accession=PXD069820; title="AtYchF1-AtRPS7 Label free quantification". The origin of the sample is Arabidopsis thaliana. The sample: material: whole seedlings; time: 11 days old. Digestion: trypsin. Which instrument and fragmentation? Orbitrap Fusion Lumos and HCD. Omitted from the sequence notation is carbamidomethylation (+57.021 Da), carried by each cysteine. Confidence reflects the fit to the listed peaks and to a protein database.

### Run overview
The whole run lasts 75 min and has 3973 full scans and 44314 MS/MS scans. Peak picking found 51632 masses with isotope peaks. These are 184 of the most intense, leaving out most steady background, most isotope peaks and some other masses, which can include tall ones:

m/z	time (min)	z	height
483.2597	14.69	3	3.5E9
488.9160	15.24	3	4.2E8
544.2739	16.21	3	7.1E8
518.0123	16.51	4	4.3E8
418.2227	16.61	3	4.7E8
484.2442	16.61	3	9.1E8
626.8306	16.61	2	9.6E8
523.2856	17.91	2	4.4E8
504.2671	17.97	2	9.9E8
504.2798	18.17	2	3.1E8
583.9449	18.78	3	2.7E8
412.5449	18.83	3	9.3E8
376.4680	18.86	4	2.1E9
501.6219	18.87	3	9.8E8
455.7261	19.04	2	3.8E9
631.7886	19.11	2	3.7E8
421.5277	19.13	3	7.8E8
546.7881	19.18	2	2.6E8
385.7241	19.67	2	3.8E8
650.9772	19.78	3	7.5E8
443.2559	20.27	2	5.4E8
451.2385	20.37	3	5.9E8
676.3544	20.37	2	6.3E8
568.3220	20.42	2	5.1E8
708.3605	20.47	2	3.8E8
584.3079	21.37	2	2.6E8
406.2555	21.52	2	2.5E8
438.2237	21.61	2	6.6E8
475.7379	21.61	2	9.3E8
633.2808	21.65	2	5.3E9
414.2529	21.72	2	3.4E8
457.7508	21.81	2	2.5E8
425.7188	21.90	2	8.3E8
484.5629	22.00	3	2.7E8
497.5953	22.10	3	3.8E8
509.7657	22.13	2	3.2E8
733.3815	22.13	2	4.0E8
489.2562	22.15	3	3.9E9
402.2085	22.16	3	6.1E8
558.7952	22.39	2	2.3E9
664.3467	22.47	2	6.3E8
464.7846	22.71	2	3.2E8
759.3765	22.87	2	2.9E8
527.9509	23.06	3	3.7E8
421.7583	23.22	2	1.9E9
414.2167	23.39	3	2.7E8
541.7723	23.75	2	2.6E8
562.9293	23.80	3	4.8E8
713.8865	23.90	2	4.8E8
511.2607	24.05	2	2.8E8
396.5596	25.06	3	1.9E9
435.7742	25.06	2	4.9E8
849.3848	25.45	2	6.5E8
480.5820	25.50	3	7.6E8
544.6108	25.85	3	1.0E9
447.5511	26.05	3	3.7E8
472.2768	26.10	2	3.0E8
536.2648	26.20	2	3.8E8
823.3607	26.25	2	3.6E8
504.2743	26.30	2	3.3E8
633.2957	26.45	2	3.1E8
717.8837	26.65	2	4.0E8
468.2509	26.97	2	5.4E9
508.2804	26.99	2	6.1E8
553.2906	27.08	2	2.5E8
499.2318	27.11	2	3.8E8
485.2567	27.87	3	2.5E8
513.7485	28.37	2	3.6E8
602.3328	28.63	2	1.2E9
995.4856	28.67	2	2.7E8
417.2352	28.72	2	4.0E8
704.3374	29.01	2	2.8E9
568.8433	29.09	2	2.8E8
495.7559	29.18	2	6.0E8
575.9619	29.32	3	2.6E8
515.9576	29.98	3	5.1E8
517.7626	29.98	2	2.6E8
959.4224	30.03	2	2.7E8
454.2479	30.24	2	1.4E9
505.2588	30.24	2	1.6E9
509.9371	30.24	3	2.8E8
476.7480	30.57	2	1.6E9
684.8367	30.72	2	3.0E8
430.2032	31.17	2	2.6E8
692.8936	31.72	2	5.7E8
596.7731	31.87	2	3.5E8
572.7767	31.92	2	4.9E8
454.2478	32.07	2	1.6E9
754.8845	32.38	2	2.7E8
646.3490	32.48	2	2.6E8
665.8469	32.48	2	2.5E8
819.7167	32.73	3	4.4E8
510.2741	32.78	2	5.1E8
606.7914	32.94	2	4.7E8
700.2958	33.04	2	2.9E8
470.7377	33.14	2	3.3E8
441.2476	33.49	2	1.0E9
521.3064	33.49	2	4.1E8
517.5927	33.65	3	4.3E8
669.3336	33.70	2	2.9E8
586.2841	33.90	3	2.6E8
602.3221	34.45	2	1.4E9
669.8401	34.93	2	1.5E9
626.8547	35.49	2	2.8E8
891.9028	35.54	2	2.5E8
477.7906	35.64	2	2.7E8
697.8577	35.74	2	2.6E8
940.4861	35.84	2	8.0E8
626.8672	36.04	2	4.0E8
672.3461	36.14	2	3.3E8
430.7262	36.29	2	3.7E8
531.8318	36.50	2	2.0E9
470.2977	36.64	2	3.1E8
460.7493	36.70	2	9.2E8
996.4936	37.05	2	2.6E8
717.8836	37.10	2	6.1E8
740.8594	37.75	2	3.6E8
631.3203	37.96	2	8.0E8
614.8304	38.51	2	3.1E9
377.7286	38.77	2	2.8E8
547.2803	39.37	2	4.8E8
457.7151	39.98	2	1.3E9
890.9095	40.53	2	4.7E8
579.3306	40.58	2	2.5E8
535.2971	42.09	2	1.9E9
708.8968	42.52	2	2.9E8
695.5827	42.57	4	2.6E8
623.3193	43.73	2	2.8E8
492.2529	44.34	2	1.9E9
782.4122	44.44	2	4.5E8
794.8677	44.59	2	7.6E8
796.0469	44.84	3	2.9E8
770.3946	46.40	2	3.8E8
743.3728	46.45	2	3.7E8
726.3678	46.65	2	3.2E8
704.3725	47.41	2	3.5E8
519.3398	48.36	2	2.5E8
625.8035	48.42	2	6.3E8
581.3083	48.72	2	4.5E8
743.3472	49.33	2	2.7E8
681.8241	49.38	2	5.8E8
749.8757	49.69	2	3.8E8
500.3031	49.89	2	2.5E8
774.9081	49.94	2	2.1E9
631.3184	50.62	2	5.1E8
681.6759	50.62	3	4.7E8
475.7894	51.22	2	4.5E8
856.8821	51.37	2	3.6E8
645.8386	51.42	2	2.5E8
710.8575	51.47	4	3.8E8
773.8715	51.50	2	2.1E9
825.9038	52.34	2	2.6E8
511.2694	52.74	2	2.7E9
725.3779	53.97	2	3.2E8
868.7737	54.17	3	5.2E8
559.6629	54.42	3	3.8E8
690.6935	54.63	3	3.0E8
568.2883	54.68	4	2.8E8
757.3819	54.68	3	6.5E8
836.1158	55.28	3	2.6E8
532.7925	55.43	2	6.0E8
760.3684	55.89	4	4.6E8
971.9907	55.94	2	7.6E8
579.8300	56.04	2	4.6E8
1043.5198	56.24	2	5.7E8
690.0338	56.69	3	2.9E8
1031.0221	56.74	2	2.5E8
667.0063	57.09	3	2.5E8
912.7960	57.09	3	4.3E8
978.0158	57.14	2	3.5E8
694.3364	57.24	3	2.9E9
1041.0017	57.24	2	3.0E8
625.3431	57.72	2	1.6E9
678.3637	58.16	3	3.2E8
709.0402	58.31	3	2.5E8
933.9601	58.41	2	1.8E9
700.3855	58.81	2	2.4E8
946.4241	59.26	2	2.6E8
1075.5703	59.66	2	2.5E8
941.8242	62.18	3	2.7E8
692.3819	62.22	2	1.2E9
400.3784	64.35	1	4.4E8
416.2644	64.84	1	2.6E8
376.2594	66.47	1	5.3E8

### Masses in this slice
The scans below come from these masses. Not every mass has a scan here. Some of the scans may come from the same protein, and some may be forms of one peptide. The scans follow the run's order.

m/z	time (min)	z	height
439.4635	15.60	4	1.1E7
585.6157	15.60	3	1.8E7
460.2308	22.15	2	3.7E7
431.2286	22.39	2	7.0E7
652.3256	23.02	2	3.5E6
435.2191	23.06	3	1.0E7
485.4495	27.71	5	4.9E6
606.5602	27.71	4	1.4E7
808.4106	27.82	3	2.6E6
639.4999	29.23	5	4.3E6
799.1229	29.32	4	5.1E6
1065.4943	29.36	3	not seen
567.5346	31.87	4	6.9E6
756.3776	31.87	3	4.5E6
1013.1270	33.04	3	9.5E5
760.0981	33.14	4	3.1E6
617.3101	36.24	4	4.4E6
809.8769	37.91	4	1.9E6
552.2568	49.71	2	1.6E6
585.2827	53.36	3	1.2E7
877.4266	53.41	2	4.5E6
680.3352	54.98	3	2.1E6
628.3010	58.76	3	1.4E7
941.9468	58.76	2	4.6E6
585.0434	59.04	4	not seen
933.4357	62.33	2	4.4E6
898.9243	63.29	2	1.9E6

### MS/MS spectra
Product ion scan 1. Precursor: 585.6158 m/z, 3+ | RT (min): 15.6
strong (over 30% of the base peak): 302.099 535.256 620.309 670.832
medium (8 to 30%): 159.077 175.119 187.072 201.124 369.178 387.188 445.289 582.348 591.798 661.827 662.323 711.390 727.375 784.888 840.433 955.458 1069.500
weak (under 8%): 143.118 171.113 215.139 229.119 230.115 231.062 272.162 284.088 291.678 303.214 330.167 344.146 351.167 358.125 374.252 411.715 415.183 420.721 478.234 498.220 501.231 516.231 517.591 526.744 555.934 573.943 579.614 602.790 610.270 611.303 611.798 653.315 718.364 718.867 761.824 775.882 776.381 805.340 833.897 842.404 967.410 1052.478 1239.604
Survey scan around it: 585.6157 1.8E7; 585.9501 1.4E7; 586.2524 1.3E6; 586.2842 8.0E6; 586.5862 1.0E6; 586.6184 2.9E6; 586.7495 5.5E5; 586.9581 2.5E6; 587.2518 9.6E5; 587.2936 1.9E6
Rank 1: ADDLTGINDEEHAAKR
Confidence: 99%
Identified fragments: 175.119 y1, 303.214 y2, 374.252 y3, 445.289 y4, 582.348 y5, 291.678 y5++, 711.390 y6, 840.433 y7, 420.721 y7++, 955.458 y8, 478.234 y8++, 1069.500 y9, 535.256 y9++, 591.798 y10++, 1239.604 y11, 620.309 y11++, 670.832 y12++, 727.375 y13++, 784.888 y14++, 842.404 y15++, 187.072 b2, 302.099 b3, 415.183 b4, 516.231 b5, 411.715 y7-H2O++, 1052.478 y9-NH3, 526.744 y9-NH3++, 611.303 y11-H2O++, 611.798 y11-NH3++, 661.827 y12-H2O++, 662.323 y12-NH3++, 718.364 y13-H2O++, 718.867 y13-NH3++, 775.882 y14-H2O++, 776.381 y14-NH3++, 284.088 b3-H2O, 498.220 b5-H2O, 159.077 a2, 387.188 a4, 579.614 prec-H2O+++, 143.118 internal GI-CO, 171.113 internal GI, 201.124 internal DL-CO, 215.139 internal LT, 229.119 internal DL, 231.062 internal DD, 272.162 internal LTG, 330.167 internal DLT, 344.146 internal DDL

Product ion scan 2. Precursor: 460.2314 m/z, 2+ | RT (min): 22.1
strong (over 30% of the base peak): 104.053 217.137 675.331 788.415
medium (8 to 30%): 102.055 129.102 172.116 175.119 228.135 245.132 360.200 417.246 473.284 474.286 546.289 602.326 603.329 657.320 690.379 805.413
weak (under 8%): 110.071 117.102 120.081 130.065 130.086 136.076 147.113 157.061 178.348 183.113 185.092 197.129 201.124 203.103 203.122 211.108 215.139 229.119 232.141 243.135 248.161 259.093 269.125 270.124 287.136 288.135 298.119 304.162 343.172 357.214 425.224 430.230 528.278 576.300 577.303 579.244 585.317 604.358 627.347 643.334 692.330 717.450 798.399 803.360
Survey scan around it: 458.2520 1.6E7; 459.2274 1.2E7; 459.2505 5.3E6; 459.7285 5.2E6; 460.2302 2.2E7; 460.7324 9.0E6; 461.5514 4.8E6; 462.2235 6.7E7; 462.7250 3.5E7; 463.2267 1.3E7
Rank 1: MLEEIER
Confidence: 99%
Identified fragments: 175.119 y1, 304.162 y2, 417.246 y3, 546.289 y4, 675.331 y5, 788.415 y6, 245.132 b2, 287.136 y2-NH3, 528.278 y4-H2O, 657.320 y5-H2O, 217.137 a2, 215.139 internal LE-CO, 243.135 internal LE, 259.093 internal EE, 102.055 imm. E, 104.053 imm. M

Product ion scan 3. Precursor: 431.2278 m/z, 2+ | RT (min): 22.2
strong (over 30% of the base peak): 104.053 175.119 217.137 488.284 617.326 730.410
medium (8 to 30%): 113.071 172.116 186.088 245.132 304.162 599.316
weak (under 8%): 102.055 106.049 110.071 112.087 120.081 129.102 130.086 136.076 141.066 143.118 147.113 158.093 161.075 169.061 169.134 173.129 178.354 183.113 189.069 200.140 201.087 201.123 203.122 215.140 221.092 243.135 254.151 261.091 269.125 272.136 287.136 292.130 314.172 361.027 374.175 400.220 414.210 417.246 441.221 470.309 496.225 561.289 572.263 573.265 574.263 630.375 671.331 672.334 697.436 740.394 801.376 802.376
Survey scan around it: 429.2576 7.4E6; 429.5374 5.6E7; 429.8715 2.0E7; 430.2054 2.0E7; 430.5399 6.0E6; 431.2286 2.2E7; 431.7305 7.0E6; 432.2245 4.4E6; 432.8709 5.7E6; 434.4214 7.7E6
Rank 1: MLEAIER
Confidence: 99%
Identified fragments: 175.119 y1, 304.162 y2, 417.246 y3, 488.284 y4, 617.326 y5, 730.410 y6, 245.132 b2, 374.175 b3, 158.093 y1-NH3, 287.136 y2-NH3, 400.220 y3-NH3, 599.316 y5-H2O, 217.137 a2, 201.087 internal EA, 215.140 internal LE-CO, 243.135 internal LE, 314.172 internal LEA, 102.055 imm. E, 104.053 imm. M, 112.087 imm. R-NH3

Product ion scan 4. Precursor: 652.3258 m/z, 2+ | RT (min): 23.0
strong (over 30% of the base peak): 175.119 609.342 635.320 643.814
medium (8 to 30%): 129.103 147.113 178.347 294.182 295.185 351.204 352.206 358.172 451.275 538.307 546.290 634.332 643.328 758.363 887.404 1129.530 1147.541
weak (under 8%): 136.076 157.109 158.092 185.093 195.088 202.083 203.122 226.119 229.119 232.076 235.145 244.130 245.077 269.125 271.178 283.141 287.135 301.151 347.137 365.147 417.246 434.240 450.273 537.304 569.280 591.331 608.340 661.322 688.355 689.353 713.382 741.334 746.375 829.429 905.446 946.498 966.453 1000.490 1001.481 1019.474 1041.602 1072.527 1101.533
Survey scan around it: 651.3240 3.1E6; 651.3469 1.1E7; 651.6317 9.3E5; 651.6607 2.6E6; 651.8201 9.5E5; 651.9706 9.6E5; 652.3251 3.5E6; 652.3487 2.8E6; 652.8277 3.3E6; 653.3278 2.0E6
Rank 1: RQNMLDEIER
Confidence: 99%
Identified fragments: 175.119 y1, 417.246 y3, 546.290 y4, 661.322 y5, 905.446 y7, 1019.474 y8, 1147.541 y9, 643.328 b5, 758.363 b6, 887.404 b7, 1000.490 b8, 1129.530 b9, 157.109 y1-H2O, 158.092 y1-NH3, 287.135 y2-NH3, 1001.481 y8-H2O, 741.334 b6-NH3, 1101.533 a9, 643.814 prec-NH3++

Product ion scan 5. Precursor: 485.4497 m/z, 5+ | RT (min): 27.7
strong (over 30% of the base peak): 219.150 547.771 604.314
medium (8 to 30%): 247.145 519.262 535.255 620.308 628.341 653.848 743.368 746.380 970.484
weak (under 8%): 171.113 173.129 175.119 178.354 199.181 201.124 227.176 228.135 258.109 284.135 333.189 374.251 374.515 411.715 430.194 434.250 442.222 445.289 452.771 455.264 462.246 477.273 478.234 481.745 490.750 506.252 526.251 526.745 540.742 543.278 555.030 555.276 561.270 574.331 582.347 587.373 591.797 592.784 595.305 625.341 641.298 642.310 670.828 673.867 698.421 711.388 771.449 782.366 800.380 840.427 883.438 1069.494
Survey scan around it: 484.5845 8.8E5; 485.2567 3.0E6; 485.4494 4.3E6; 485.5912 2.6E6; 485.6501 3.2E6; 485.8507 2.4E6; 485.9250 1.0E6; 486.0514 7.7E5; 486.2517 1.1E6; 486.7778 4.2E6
Against scan 1, the neutral mass is about 668.39 Da heavier. Recurring here: scan 1's y6, y7, y8++, y9, y9++, y10++, y11++ and y12++. Moved by the same mass: scan 1's b3 to 970.484 (b9 here).
Rank 1: GLEQLKADDLTGINDEEHAAKR
Confidence: 99%
Identified fragments: 175.119 y1, 374.251 y3, 445.289 y4, 582.347 y5, 711.388 y6, 840.427 y7, 478.234 y8++, 1069.494 y9, 535.255 y9++, 591.797 y10++, 620.308 y11++, 670.828 y12++, 171.113 b2, 970.484 b9, 411.715 y7-H2O++, 526.251 y9-H2O++, 526.745 y9-NH3++, 430.194 internal KADD
Probably co-isolated: FVIGGPHGDAGLTGR, charge 3, m/z 485.26; its peaks: 247.145 b2, 333.189 y3, 574.331 y6, 746.380 y8, 883.438 y9

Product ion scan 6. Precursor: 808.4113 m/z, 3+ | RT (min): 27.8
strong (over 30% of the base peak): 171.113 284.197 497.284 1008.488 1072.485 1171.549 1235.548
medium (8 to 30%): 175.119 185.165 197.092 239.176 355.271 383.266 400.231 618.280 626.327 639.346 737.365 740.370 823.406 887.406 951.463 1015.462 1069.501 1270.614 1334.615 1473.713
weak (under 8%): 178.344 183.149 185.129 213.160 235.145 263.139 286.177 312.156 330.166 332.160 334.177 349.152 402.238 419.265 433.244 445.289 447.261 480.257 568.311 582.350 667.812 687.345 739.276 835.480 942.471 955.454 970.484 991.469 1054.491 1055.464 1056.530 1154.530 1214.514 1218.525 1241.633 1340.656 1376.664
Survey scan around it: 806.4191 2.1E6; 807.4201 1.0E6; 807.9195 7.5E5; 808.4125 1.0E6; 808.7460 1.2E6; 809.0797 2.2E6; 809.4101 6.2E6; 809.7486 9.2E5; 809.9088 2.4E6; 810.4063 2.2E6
The same neutral mass as scan 5, at another charge and at about the same time. Shared peaks include that scan's b2, b9, y1, y4, y5 and y9.
Rank 1: GLEQLKADDLTGINDEEHAAKR
Confidence: 90%
Identified fragments: 175.119 y1, 445.289 y4, 582.350 y5, 955.454 y8, 1069.501 y9, 1340.656 y12, 171.113 b2, 970.484 b9, 1241.633 b12, 823.406 y7-NH3

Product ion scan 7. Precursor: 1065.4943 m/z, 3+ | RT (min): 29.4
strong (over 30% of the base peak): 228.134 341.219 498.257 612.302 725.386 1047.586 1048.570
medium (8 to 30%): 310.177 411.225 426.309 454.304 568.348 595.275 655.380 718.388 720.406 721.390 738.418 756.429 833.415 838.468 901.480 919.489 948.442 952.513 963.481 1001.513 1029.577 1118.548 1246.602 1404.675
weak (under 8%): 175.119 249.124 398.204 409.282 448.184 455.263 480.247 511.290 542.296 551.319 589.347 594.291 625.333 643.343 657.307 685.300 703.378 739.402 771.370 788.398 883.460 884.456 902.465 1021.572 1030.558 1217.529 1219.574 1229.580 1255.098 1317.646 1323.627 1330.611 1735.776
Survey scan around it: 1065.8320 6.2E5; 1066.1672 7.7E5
Rank 1: EFEAAHAGFEQLKTDDSAQGLDDEQSAKR via the M+1 peak
Confidence: 99%
Identified fragments: 175.119 y1, 589.347 y5, 718.388 y6, 833.415 y7, 948.442 y8, 1118.548 y10, 1246.602 y11, 1317.646 y12, 1404.675 y13, 1735.776 y16, 1219.574 y22++, 1255.098 y23++, 1323.627 y24++, 685.300 b6, 1217.529 b11, 1330.611 b12, 1229.580 y11-NH3, 771.370 b14-H2O++, 249.124 a2

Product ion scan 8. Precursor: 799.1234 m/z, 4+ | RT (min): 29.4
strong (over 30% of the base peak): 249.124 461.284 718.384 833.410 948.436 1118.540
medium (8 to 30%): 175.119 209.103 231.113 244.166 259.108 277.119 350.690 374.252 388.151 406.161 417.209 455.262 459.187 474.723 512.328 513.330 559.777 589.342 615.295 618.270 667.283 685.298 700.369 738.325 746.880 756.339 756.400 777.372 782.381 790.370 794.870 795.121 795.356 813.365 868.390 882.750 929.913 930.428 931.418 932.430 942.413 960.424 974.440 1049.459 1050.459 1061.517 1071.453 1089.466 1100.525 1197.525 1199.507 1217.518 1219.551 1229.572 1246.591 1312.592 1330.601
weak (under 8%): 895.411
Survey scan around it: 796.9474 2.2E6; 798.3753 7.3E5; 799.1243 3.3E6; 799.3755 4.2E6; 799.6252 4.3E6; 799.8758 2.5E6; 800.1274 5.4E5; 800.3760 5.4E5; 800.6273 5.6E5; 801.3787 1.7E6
Rank 1: EFEAAHAGFEQLKTDDSAQGLDDEQSAKR
Confidence: 99%
Identified fragments: 175.119 y1, 374.252 y3, 461.284 y4, 589.342 y5, 718.384 y6, 833.410 y7, 417.209 y7++, 948.436 y8, 474.723 y8++, 1061.517 y9, 1118.540 y10, 559.777 y10++, 1246.591 y11, 868.390 y16++, 932.430 y17++, 882.750 y24+++, 277.119 b2, 406.161 b3, 685.298 b6, 756.339 b7, 960.424 b9, 1089.466 b10, 1217.518 b11, 1330.601 b12, 895.411 b16++, 974.440 b18++, 700.369 y6-H2O, 350.690 y6-H2O++, 930.428 y8-H2O, 931.418 y8-NH3, 1100.525 y10-H2O, 1229.572 y11-NH3, 615.295 y11-NH3++, 259.108 b2-H2O, 388.151 b3-H2O, 459.187 b4-H2O, 667.283 b6-H2O, 738.325 b7-H2O, 942.413 b9-H2O, 1071.453 b10-H2O, 1199.507 b11-H2O, 1312.592 b12-H2O, 929.913 b17-H2O++, 249.124 a2, 794.870 prec-NH3++++, 209.103 internal AH, 795.121 prec-NH3++++ isotope

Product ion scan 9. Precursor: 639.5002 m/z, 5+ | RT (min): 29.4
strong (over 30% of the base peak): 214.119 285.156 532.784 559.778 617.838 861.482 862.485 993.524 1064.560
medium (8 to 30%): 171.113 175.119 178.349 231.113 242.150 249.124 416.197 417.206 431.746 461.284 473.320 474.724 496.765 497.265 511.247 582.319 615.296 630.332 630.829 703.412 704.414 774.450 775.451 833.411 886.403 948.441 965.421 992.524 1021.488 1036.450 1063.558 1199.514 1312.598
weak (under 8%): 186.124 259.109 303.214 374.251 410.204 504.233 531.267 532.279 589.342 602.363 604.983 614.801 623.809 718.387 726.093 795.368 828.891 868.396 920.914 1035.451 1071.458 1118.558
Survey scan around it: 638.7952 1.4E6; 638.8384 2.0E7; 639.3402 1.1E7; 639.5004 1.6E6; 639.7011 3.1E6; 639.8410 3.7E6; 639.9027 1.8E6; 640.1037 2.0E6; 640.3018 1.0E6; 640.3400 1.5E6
Same neutral mass as scan 8, in a different charge state and at about the same time. The peaks in common include that scan's y6, y7, y7++, y8, y8++, y10, y10++ and y16++.
Rank 1: EFEAAHAGFEQLKTDDSAQGLDDEQSAKR
Confidence: 90%
Identified fragments: 175.119 y1, 303.214 y2, 374.251 y3, 461.284 y4, 589.342 y5, 718.387 y6, 833.411 y7, 417.206 y7++, 948.441 y8, 474.724 y8++, 531.267 y9++, 1118.558 y10, 559.778 y10++, 623.809 y11++, 868.396 y16++, 614.801 y11-H2O++, 615.296 y11-NH3++, 259.109 b2-H2O, 1071.458 b10-H2O, 1199.514 b11-H2O, 1312.598 b12-H2O, 828.891 b15-H2O++, 886.403 b16-H2O++, 249.124 a2

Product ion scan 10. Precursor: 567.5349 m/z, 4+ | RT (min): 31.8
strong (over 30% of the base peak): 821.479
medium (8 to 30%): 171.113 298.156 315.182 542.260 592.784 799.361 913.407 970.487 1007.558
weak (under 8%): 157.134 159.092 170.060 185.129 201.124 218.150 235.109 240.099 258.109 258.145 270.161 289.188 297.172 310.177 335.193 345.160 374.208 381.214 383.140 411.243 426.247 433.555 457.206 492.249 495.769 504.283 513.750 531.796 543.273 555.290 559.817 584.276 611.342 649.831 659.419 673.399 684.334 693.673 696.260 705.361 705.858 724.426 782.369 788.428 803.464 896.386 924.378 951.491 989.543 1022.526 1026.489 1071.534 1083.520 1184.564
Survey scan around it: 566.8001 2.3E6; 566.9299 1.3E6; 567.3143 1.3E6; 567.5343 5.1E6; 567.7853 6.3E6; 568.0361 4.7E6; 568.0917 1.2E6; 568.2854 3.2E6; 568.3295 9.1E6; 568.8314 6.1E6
Relative to scan 6, this peptide measures about 156.10 Da lighter. The peaks in common include that scan's b2 and b9. Moved by the same mass: that scan's y4 to 289.188 (y3 here), y5 to 426.247 (y4 here), y8 to 799.361 (y7 here), y9 to 913.407 (y8 here), y12 to 1184.564 (y11 here).
Rank 1: GLEQLKADDLTGINDEEHAAK
Confidence: 99%
Identified fragments: 218.150 y2, 289.188 y3, 426.247 y4, 555.290 y5, 684.334 y6, 799.361 y7, 913.407 y8, 457.206 y8++, 1026.489 y9, 513.750 y9++, 1083.520 y10, 542.260 y10++, 1184.564 y11, 592.784 y11++, 171.113 b2, 970.487 b9, 201.124 y2-NH3, 896.386 y8-NH3, 584.276 y11-NH3++
Probably co-isolated: KWPLYLSTK, charge 2, m/z 568.33; its peaks: 315.182 b2, 335.193 y3, 611.342 y5, 724.426 y6, 821.479 y7, 989.543 b8, 1007.558 y8

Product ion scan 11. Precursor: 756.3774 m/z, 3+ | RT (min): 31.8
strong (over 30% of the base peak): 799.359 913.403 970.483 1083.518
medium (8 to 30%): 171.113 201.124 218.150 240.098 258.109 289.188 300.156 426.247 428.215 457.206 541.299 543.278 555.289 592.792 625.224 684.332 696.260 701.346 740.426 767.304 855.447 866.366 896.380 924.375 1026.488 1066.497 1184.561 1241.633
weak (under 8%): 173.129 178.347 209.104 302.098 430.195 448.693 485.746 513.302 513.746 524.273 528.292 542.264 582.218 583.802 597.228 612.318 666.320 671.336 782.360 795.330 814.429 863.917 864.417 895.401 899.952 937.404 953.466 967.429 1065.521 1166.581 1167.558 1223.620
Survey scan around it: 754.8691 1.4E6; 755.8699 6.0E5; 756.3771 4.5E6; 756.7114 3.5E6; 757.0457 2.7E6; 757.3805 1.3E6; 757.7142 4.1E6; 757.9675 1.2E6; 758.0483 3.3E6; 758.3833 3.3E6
The same neutral mass as scan 10, at another charge and at about the same time. Recurring here: scan 10's y6, y7, y8, y8++, y9, y9++, y10 and y11.
Rank 1: GLEQLKADDLTGINDEEHAAK
Confidence: 99%
Identified fragments: 218.150 y2, 289.188 y3, 426.247 y4, 555.289 y5, 684.332 y6, 799.359 y7, 913.403 y8, 457.206 y8++, 1026.488 y9, 513.746 y9++, 1083.518 y10, 1184.561 y11, 863.917 y16++, 171.113 b2, 300.156 b3, 428.215 b4, 541.299 b5, 740.426 b7, 970.483 b9, 485.746 b9++, 1241.633 b12, 201.124 y2-NH3, 666.320 y6-H2O, 896.380 y8-NH3, 448.693 y8-NH3++, 524.273 b5-NH3, 953.466 b9-NH3, 583.802 b11-H2O++, 1223.620 b12-H2O, 612.318 b12-H2O++, 513.302 a5, 209.104 internal HA, 240.098 internal EQ-H2O, 258.109 internal EQ, 302.098 internal ADD, 430.195 internal KADD, 864.417 y16++ isotope

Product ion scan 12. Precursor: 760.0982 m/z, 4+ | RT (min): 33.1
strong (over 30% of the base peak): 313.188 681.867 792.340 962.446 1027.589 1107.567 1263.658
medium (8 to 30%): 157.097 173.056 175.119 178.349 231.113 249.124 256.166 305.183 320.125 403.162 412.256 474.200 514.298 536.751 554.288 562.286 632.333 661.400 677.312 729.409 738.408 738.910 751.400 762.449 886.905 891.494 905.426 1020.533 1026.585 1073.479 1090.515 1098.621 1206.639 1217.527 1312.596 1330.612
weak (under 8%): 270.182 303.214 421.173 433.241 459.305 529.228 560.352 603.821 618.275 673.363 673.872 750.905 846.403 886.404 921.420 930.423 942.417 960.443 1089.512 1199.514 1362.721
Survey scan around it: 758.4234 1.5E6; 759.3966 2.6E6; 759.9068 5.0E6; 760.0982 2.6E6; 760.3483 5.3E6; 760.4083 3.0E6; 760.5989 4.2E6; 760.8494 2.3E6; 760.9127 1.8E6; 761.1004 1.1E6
Compared with scan 8, this peptide measures about 156.10 Da lighter. The peaks in common include that scan's b11 and b12. Shifted by that mass: scan 8's y4 to 305.183 (y3 here), y5 to 433.241 (y4 here), y6 to 562.286 (y5 here), y7 to 677.312 (y6 here), y8 to 792.340 (y7 here).
Rank 1: EFEAAHAGFEQLKTDDSAQGLDDEQSAK
Confidence: 90%
Identified fragments: 305.183 y3, 433.241 y4, 562.286 y5, 677.312 y6, 792.340 y7, 905.426 y8, 962.446 y9, 1090.515 y10, 1217.527 b11, 1330.612 b12, 1073.479 y10-NH3, 536.751 y10-H2O++, 942.417 b9-H2O, 1199.514 b11-H2O, 1312.596 b12-H2O, 886.404 b16-H2O++, 249.124 a2, 886.905 b16-H2O++ isotope

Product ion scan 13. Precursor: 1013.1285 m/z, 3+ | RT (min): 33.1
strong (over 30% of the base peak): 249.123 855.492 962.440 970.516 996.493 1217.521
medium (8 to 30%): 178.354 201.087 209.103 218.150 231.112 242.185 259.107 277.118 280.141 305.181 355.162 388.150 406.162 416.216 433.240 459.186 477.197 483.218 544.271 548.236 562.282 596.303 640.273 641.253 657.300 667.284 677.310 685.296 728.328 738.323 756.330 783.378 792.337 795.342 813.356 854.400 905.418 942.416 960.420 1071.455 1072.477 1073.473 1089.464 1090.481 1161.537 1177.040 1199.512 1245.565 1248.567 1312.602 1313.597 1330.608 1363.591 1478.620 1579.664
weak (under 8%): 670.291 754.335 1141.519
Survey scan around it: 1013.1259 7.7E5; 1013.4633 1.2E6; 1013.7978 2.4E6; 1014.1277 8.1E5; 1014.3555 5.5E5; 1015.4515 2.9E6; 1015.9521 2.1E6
Same neutral mass as scan 12, in a different charge state and at about the same time. The peaks in common include that scan's b12, y3, y4, y5, y6, y7, y8 and y9.
Rank 1: EFEAAHAGFEQLKTDDSAQGLDDEQSAK
Confidence: 99%
Identified fragments: 218.150 y2, 305.181 y3, 433.240 y4, 562.282 y5, 677.310 y6, 792.337 y7, 905.418 y8, 962.440 y9, 1161.537 y11, 1248.567 y12, 1363.591 y13, 1478.620 y14, 1579.664 y15, 1141.519 y21++, 1177.040 y22++, 1245.565 y23++, 277.118 b2, 406.162 b3, 477.197 b4, 548.236 b5, 685.296 b6, 756.330 b7, 813.356 b8, 960.420 b9, 1089.464 b10, 1217.521 b11, 1330.608 b12, 416.216 y4-NH3, 544.271 y5-H2O, 1072.477 y10-H2O, 1073.473 y10-NH3, 259.107 b2-H2O, 388.150 b3-H2O, 459.186 b4-H2O, 667.284 b6-H2O, 738.323 b7-H2O, 795.342 b8-H2O, 942.416 b9-H2O, 1071.455 b10-H2O, 1199.512 b11-H2O, 1312.602 b12-H2O, 249.123 a2, 657.300 a6, 201.087 internal EA, 209.103 internal AH, 242.185 internal LK, 280.141 internal AAH, 1313.597 b12-H2O isotope

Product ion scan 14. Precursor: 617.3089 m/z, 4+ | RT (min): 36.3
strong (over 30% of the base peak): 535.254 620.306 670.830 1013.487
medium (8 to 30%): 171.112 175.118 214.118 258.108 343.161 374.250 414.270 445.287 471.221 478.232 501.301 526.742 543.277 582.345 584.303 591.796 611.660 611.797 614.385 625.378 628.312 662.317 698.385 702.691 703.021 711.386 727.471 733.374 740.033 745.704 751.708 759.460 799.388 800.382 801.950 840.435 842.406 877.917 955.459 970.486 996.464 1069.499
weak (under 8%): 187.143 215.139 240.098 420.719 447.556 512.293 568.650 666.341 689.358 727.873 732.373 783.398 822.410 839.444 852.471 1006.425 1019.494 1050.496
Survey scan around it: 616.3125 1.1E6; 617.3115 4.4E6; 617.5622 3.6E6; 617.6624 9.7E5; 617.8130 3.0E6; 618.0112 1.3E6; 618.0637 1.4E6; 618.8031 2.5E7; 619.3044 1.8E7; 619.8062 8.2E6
Compared with scan 5, the neutral mass is about 42.99 Da heavier. Shared peaks include scan 5's y6, y7, y8++, y9, y9++, y10++, y11++ and y12++. Shifted by that mass: scan 5's b9 to 1013.487.
Rank 1: [Carbamyl]-GLEQLKADDLTGINDEEHAAKR
Confidence: 85%
Identified fragments: 175.118 y1, 374.250 y3, 445.287 y4, 582.345 y5, 711.386 y6, 840.435 y7, 420.719 y7++, 955.459 y8, 478.232 y8++, 1069.499 y9, 535.254 y9++, 591.796 y10++, 620.306 y11++, 670.830 y12++, 447.556 y12+++, 842.406 y15++, 877.917 y16++, 628.312 y17+++, 751.708 y20+++, 214.118 b2, 343.161 b3, 471.221 b4, 584.303 b5, 1013.487 b9, 526.742 y9-NH3++, 611.797 y11-NH3++, 662.317 y12-NH3++, 996.464 b9-NH3, 171.112 internal GI, 187.143 internal LT-CO, 215.139 internal LT, 240.098 internal EQ-H2O, 258.108 internal EQ

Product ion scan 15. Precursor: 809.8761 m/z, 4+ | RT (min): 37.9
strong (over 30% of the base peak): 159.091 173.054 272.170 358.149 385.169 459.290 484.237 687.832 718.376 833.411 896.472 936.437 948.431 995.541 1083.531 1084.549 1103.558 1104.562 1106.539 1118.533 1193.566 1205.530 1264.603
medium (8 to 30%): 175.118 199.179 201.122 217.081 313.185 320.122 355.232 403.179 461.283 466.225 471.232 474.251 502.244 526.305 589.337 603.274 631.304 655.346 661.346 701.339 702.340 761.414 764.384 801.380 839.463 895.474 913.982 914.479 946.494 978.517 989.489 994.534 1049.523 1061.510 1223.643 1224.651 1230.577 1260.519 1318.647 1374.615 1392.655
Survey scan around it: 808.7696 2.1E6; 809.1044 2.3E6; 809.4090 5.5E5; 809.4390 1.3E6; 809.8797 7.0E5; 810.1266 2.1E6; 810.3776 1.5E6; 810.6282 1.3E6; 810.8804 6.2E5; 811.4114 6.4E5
Rank 1: [Carbamyl]-EFEAAHAGFEQLKTDDSAQGLDDEQSAKR
Confidence: 40%
Identified fragments: 175.118 y1, 461.283 y4, 589.337 y5, 718.376 y6, 833.411 y7, 948.431 y8, 1061.510 y9, 1118.533 y10, 702.340 y19+++, 173.054 b1, 320.122 b2, 1260.519 b11

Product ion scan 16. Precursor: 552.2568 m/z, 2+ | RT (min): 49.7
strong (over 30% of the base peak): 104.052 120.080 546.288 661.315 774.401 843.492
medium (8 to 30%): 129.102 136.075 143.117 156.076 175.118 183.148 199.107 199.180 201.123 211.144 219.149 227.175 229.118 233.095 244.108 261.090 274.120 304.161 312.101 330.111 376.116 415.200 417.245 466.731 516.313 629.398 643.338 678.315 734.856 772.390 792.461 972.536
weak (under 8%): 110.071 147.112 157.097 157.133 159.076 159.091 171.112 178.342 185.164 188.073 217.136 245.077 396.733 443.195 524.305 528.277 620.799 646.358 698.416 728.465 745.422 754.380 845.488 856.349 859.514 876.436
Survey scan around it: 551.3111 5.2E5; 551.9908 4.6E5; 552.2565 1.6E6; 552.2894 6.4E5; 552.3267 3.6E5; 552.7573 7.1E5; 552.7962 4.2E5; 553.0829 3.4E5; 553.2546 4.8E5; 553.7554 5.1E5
Rank 1: [Gln->pyro-Glu]-QSMLDEIER
Confidence: 99%
Identified fragments: 175.118 y1, 304.161 y2, 417.245 y3, 546.288 y4, 661.315 y5, 774.401 y6, 330.111 b3, 443.195 b4, 528.277 y4-H2O, 312.101 b3-H2O, 415.200 a4, 104.052 imm. M
Probably co-isolated: MEDVLEVLR, charge 2, m/z 552.29; its peaks: 261.090 b2, 376.116 b3, 516.313 y4, 629.398 y5, 728.465 y6, 843.492 y7, 972.536 y8

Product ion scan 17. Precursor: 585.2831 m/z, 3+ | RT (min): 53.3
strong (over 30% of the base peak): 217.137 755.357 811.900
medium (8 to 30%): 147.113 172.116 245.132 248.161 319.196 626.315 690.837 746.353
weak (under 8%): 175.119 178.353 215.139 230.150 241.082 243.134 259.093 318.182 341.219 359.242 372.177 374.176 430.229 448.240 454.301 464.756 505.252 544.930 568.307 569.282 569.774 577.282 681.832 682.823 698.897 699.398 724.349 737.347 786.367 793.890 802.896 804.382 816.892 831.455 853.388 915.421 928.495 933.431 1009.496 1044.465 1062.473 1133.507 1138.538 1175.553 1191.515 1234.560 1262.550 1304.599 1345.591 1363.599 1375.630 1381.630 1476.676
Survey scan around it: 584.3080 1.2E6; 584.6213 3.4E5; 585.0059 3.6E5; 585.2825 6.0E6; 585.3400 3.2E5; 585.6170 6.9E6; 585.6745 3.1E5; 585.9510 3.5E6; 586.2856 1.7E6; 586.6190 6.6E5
Against scan 2, the neutral mass is about 834.38 Da heavier. Recurring here: scan 2's b2. Shifted by that mass: that scan's y1 to 1009.496 (y8 here), y2 to 1138.538 (y9 here).
Rank 1: MLEEIEREFEEATK
Confidence: 99%
Identified fragments: 147.113 y1, 248.161 y2, 319.196 y3, 448.240 y4, 577.282 y5, 724.349 y6, 853.388 y7, 1009.496 y8, 505.252 y8++, 1138.538 y9, 569.774 y9++, 626.315 y10++, 690.837 y11++, 755.357 y12++, 811.900 y13++, 245.132 b2, 374.176 b3, 230.150 y2-H2O, 430.229 y4-H2O, 681.832 y11-H2O++, 746.353 y12-H2O++, 802.896 y13-H2O++, 217.137 a2, 215.139 internal LE-CO, 241.082 internal EE-H2O, 243.134 internal LE, 259.093 internal EE, 372.177 internal LEE

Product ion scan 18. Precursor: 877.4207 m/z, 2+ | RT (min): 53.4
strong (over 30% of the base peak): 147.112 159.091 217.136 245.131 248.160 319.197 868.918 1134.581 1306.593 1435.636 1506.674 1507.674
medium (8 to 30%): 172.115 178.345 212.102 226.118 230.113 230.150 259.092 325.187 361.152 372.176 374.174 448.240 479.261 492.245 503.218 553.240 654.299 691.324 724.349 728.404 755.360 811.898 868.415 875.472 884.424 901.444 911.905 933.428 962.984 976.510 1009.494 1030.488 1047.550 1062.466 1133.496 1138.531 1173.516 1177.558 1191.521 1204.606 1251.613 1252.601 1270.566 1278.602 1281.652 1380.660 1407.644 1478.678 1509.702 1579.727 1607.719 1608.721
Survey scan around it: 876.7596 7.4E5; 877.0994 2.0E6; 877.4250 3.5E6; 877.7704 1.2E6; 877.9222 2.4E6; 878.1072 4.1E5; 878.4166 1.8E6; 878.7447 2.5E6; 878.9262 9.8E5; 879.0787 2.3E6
Same neutral mass as scan 17, in a different charge state and at about the same time. The peaks in common include scan 17's y2, y3, y4, y6, y8, y9, y12++ and y13++.
Rank 1: MLEEIEREFEEATK
Confidence: 99%
Identified fragments: 147.112 y1, 248.160 y2, 319.197 y3, 448.240 y4, 724.349 y6, 1009.494 y8, 1138.531 y9, 1251.613 y10, 1380.660 y11, 1509.702 y12, 755.360 y12++, 811.898 y13++, 245.131 b2, 374.174 b3, 503.218 b4, 901.444 b7, 1030.488 b8, 1177.558 b9, 1306.593 b10, 1435.636 b11, 1506.674 b12, 1607.719 b13, 230.150 y2-H2O, 884.424 b7-NH3, 217.136 a2, 1278.602 a10, 1407.644 a11, 1478.678 a12, 1579.727 a13, 868.415 prec-H2O++, 259.092 internal EE, 372.176 internal LEE, 868.918 prec-H2O++ isotope, 1507.674 b12 isotope, 1608.721 b13 isotope

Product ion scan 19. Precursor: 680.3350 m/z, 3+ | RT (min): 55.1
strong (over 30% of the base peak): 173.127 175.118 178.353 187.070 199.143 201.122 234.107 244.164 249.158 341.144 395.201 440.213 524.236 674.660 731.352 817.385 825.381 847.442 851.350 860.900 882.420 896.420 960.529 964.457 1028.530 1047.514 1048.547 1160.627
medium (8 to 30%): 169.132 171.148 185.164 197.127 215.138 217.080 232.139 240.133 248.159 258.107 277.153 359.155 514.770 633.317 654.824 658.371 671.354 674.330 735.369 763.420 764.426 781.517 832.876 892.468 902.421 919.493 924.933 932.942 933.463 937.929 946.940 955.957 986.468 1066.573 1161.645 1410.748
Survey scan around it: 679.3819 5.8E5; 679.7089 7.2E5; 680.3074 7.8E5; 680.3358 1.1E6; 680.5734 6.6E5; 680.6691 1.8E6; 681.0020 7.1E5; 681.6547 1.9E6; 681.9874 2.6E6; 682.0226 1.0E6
Rank 1: RQSMLDEIERDFEAATK
Confidence: 90%
Identified fragments: 248.159 y2, 654.824 y11++, 731.352 b6, 825.381 b13++, 860.900 b14++, 896.420 b15++, 946.940 b16++, 932.942 y16-H2O++, 937.929 b16-H2O++, 674.330 prec-H2O+++, 674.660 prec-NH3+++

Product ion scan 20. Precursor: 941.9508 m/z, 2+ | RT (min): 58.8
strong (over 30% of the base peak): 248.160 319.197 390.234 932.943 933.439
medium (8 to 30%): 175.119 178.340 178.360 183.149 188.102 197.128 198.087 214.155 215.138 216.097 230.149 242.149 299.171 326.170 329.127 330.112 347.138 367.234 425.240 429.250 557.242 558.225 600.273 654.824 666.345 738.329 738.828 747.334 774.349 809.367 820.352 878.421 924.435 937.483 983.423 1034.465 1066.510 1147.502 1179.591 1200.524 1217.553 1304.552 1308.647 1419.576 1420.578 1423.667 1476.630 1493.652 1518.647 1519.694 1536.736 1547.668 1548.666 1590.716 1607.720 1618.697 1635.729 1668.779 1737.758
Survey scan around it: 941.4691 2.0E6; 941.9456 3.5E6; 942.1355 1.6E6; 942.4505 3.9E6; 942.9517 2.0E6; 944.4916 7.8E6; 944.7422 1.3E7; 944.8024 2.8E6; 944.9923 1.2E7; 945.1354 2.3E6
Compared with scan 19, the neutral mass is about 156.10 Da lighter. Recurring here: that scan's y2 and y11++. Moved by the same mass, divided by the ion's charge: that scan's b13++ to 747.334 (b12++ here).
Rank 1: QSMLDEIERDFEAATK
Confidence: 99%
Identified fragments: 248.160 y2, 319.197 y3, 390.234 y4, 666.345 y6, 1066.510 y9, 1179.591 y10, 1308.647 y11, 654.824 y11++, 1423.667 y12, 1536.736 y13, 216.097 b2, 347.138 b3, 1217.553 b10, 1493.652 b12, 747.334 b12++, 1635.729 b14, 230.149 y2-H2O, 198.087 b2-H2O, 329.127 b3-H2O, 330.112 b3-NH3, 557.242 b5-H2O, 558.225 b5-NH3, 1200.524 b10-NH3, 600.273 b10-H2O++, 1476.630 b12-NH3, 738.329 b12-H2O++, 1547.668 b13-NH3, 1618.697 b14-NH3, 809.367 b14-H2O++, 188.102 a2, 932.943 prec-H2O++, 933.439 prec-NH3++, 738.828 b12-H2O++ isotope, 1548.666 b13-NH3 isotope

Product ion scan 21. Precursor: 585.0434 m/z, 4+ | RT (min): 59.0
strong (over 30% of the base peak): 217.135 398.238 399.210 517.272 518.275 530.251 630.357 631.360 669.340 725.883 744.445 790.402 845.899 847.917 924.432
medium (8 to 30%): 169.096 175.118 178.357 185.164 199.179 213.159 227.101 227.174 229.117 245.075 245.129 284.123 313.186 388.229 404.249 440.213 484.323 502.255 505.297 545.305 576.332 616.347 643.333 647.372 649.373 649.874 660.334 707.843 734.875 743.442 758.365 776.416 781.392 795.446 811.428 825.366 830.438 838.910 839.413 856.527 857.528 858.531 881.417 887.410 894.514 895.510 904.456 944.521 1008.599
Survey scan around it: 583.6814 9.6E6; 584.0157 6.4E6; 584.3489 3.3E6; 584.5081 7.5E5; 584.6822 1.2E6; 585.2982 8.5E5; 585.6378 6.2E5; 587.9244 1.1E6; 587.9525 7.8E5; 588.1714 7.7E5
Compared with scan 4, this peptide measures about 1033.51 Da heavier. The peaks in common include scan 4's b5, b6 and b7.
Rank 1: RQNMLDEIEREFEAATSGLK
Confidence: 99%
Identified fragments: 404.249 y4, 505.297 y5, 576.332 y6, 647.372 y7, 776.416 y8, 669.340 y12++, 725.883 y13++, 790.402 y14++, 847.917 y15++, 904.456 y16++, 399.210 b3, 530.251 b4, 643.333 b5, 758.365 b6, 887.410 b7, 707.843 b11++, 845.899 b13++, 881.417 b14++, 660.334 y12-H2O++, 781.392 y14-H2O++, 838.910 y15-H2O++, 839.413 y15-NH3++, 502.255 a4, 229.117 internal LD, 245.075 internal DE
Probably co-isolated: LVAGLPEGGVLLLENVR, charge 3, m/z 583.68; its peaks: 175.118 y1, 213.159 b2, 388.229 y3, 517.272 y4, 630.357 y5, 743.442 y6, 856.527 y7

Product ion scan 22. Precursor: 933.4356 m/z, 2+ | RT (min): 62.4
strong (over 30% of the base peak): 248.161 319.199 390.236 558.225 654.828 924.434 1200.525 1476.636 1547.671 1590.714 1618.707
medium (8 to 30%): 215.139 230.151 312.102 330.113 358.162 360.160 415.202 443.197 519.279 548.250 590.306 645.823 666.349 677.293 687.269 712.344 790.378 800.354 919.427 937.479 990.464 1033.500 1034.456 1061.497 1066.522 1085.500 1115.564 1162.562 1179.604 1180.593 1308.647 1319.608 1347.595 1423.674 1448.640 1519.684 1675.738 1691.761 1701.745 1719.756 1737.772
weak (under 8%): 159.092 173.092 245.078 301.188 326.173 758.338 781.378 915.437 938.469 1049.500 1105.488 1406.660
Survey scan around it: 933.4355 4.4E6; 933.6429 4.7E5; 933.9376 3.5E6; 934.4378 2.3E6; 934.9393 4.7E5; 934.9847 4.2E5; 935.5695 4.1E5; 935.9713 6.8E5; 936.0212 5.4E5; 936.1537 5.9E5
Compared with scan 20, the neutral mass is about 17.03 Da lighter. Shared peaks include that scan's y3, y4, y6, y9, y10, y11, y11++ and y12. Shifted by that mass: scan 20's b3 to 330.113, b10 to 1200.525, b12 to 1476.636, b14 to 1618.707.
Rank 1: [Gln->pyro-Glu]-QSMLDEIERDFEAATK
Confidence: 99%
Identified fragments: 248.161 y2, 319.199 y3, 390.236 y4, 519.279 y5, 666.349 y6, 781.378 y7, 937.479 y8, 1066.522 y9, 1179.604 y10, 590.306 y10++, 1308.647 y11, 654.828 y11++, 1423.674 y12, 712.344 y12++, 330.113 b3, 443.197 b4, 558.225 b5, 687.269 b6, 800.354 b7, 1085.500 b9, 1200.525 b10, 1347.595 b11, 1476.636 b12, 1547.671 b13, 1618.707 b14, 1719.756 b15, 230.151 y2-H2O, 301.188 y3-H2O, 1049.500 y9-NH3, 645.823 y11-H2O++, 1406.660 y12-NH3, 312.102 b3-H2O, 1701.745 b15-H2O, 415.202 a4, 1319.608 a11, 1448.640 a12, 1519.684 a13, 1590.714 a14, 1691.761 a15, 924.434 prec-H2O++, 173.092 internal AT, 245.078 internal DE, 358.162 internal LDE, 360.160 internal MLD, 548.250 internal ERDF

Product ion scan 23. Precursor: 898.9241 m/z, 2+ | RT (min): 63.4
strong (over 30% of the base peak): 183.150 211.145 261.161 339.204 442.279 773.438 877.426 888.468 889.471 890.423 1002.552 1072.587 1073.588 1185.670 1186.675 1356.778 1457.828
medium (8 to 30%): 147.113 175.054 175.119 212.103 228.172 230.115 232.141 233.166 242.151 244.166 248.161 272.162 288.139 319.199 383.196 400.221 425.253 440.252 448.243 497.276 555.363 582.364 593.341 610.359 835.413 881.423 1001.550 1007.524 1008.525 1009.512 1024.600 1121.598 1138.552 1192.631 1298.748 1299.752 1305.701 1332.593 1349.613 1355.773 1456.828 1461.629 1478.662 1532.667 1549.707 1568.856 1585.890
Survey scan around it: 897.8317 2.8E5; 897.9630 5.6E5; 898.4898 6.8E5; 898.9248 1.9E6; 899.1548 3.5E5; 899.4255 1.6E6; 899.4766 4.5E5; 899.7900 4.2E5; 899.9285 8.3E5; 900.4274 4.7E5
Compared with scan 17, this peptide measures about 43.01 Da heavier. Shared peaks include that scan's y1, y2, y3, y4, y8 and y9. Moved by the same mass: that scan's b2 to 288.139.
Rank 1: [Carbamyl]-MLEEIEREFEEATK
Confidence: 65%
Identified fragments: 147.113 y1, 248.161 y2, 319.199 y3, 448.243 y4, 1009.512 y8, 1138.552 y9, 175.054 b1, 288.139 b2, 1349.613 b10, 1478.662 b11, 1549.707 b12, 1332.593 b10-NH3, 1461.629 b11-NH3, 1532.667 b12-NH3, 890.423 prec-NH3++

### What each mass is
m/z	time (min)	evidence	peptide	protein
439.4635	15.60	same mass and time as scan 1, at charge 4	ADDLTGINDEEHAAKR	NAI2
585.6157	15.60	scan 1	ADDLTGINDEEHAAKR	NAI2
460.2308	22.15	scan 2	MLEEIER	NAI2 (or a close relative)
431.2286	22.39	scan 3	MLEAIER	NAI2 (or a close relative)
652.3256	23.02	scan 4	RQNMLDEIER	NAI2
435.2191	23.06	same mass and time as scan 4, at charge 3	RQNMLDEIER	NAI2
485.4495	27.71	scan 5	GLEQLKADDLTGINDEEHAAKR	NAI2
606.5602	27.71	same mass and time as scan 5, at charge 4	GLEQLKADDLTGINDEEHAAKR	NAI2
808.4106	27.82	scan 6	GLEQLKADDLTGINDEEHAAKR	NAI2
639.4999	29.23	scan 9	EFEAAHAGFEQLKTDDSAQGLDDEQSAKR	NAI2
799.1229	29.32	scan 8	EFEAAHAGFEQLKTDDSAQGLDDEQSAKR	NAI2
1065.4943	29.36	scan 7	EFEAAHAGFEQLKTDDSAQGLDDEQSAKR via the M+1 peak	NAI2
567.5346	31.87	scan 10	GLEQLKADDLTGINDEEHAAK	NAI2
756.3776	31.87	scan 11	GLEQLKADDLTGINDEEHAAK	NAI2
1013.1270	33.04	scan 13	EFEAAHAGFEQLKTDDSAQGLDDEQSAK	NAI2
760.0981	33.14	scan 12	EFEAAHAGFEQLKTDDSAQGLDDEQSAK	NAI2
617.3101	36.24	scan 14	[Carbamyl]-GLEQLKADDLTGINDEEHAAKR	NAI2
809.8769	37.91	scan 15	[Carbamyl]-EFEAAHAGFEQLKTDDSAQGLDDEQSAKR (only a guess)	NAI2, if the peptide is right
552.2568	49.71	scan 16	[Gln->pyro-Glu]-QSMLDEIER	NAI2
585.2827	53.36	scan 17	MLEEIEREFEEATK	NAI2
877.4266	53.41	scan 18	MLEEIEREFEEATK	NAI2
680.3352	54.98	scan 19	RQSMLDEIERDFEAATK	NAI2
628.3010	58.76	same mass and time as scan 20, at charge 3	QSMLDEIERDFEAATK	NAI2
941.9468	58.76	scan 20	QSMLDEIERDFEAATK	NAI2
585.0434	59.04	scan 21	RQNMLDEIEREFEAATSGLK	NAI2
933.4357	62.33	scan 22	[Gln->pyro-Glu]-QSMLDEIERDFEAATK	NAI2
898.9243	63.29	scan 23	[Carbamyl]-MLEEIEREFEEATK (uncertain)	NAI2, if the peptide is right

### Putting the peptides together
- Scans 1, 2, 3, 4, 5, 6, 7, 8, 9, 10, 11, 12, 13, 14, 16, 17, 18, 19, 20, 21 and 22: 13 peptides of TSA1-like protein (NAI2, Q9LSB4). These scans cover residues 151-224, 227-240 and 261-280 of its 772 residues. 2 of the peptides could also come from a close relative. Scans 15 and 23 may belong here too.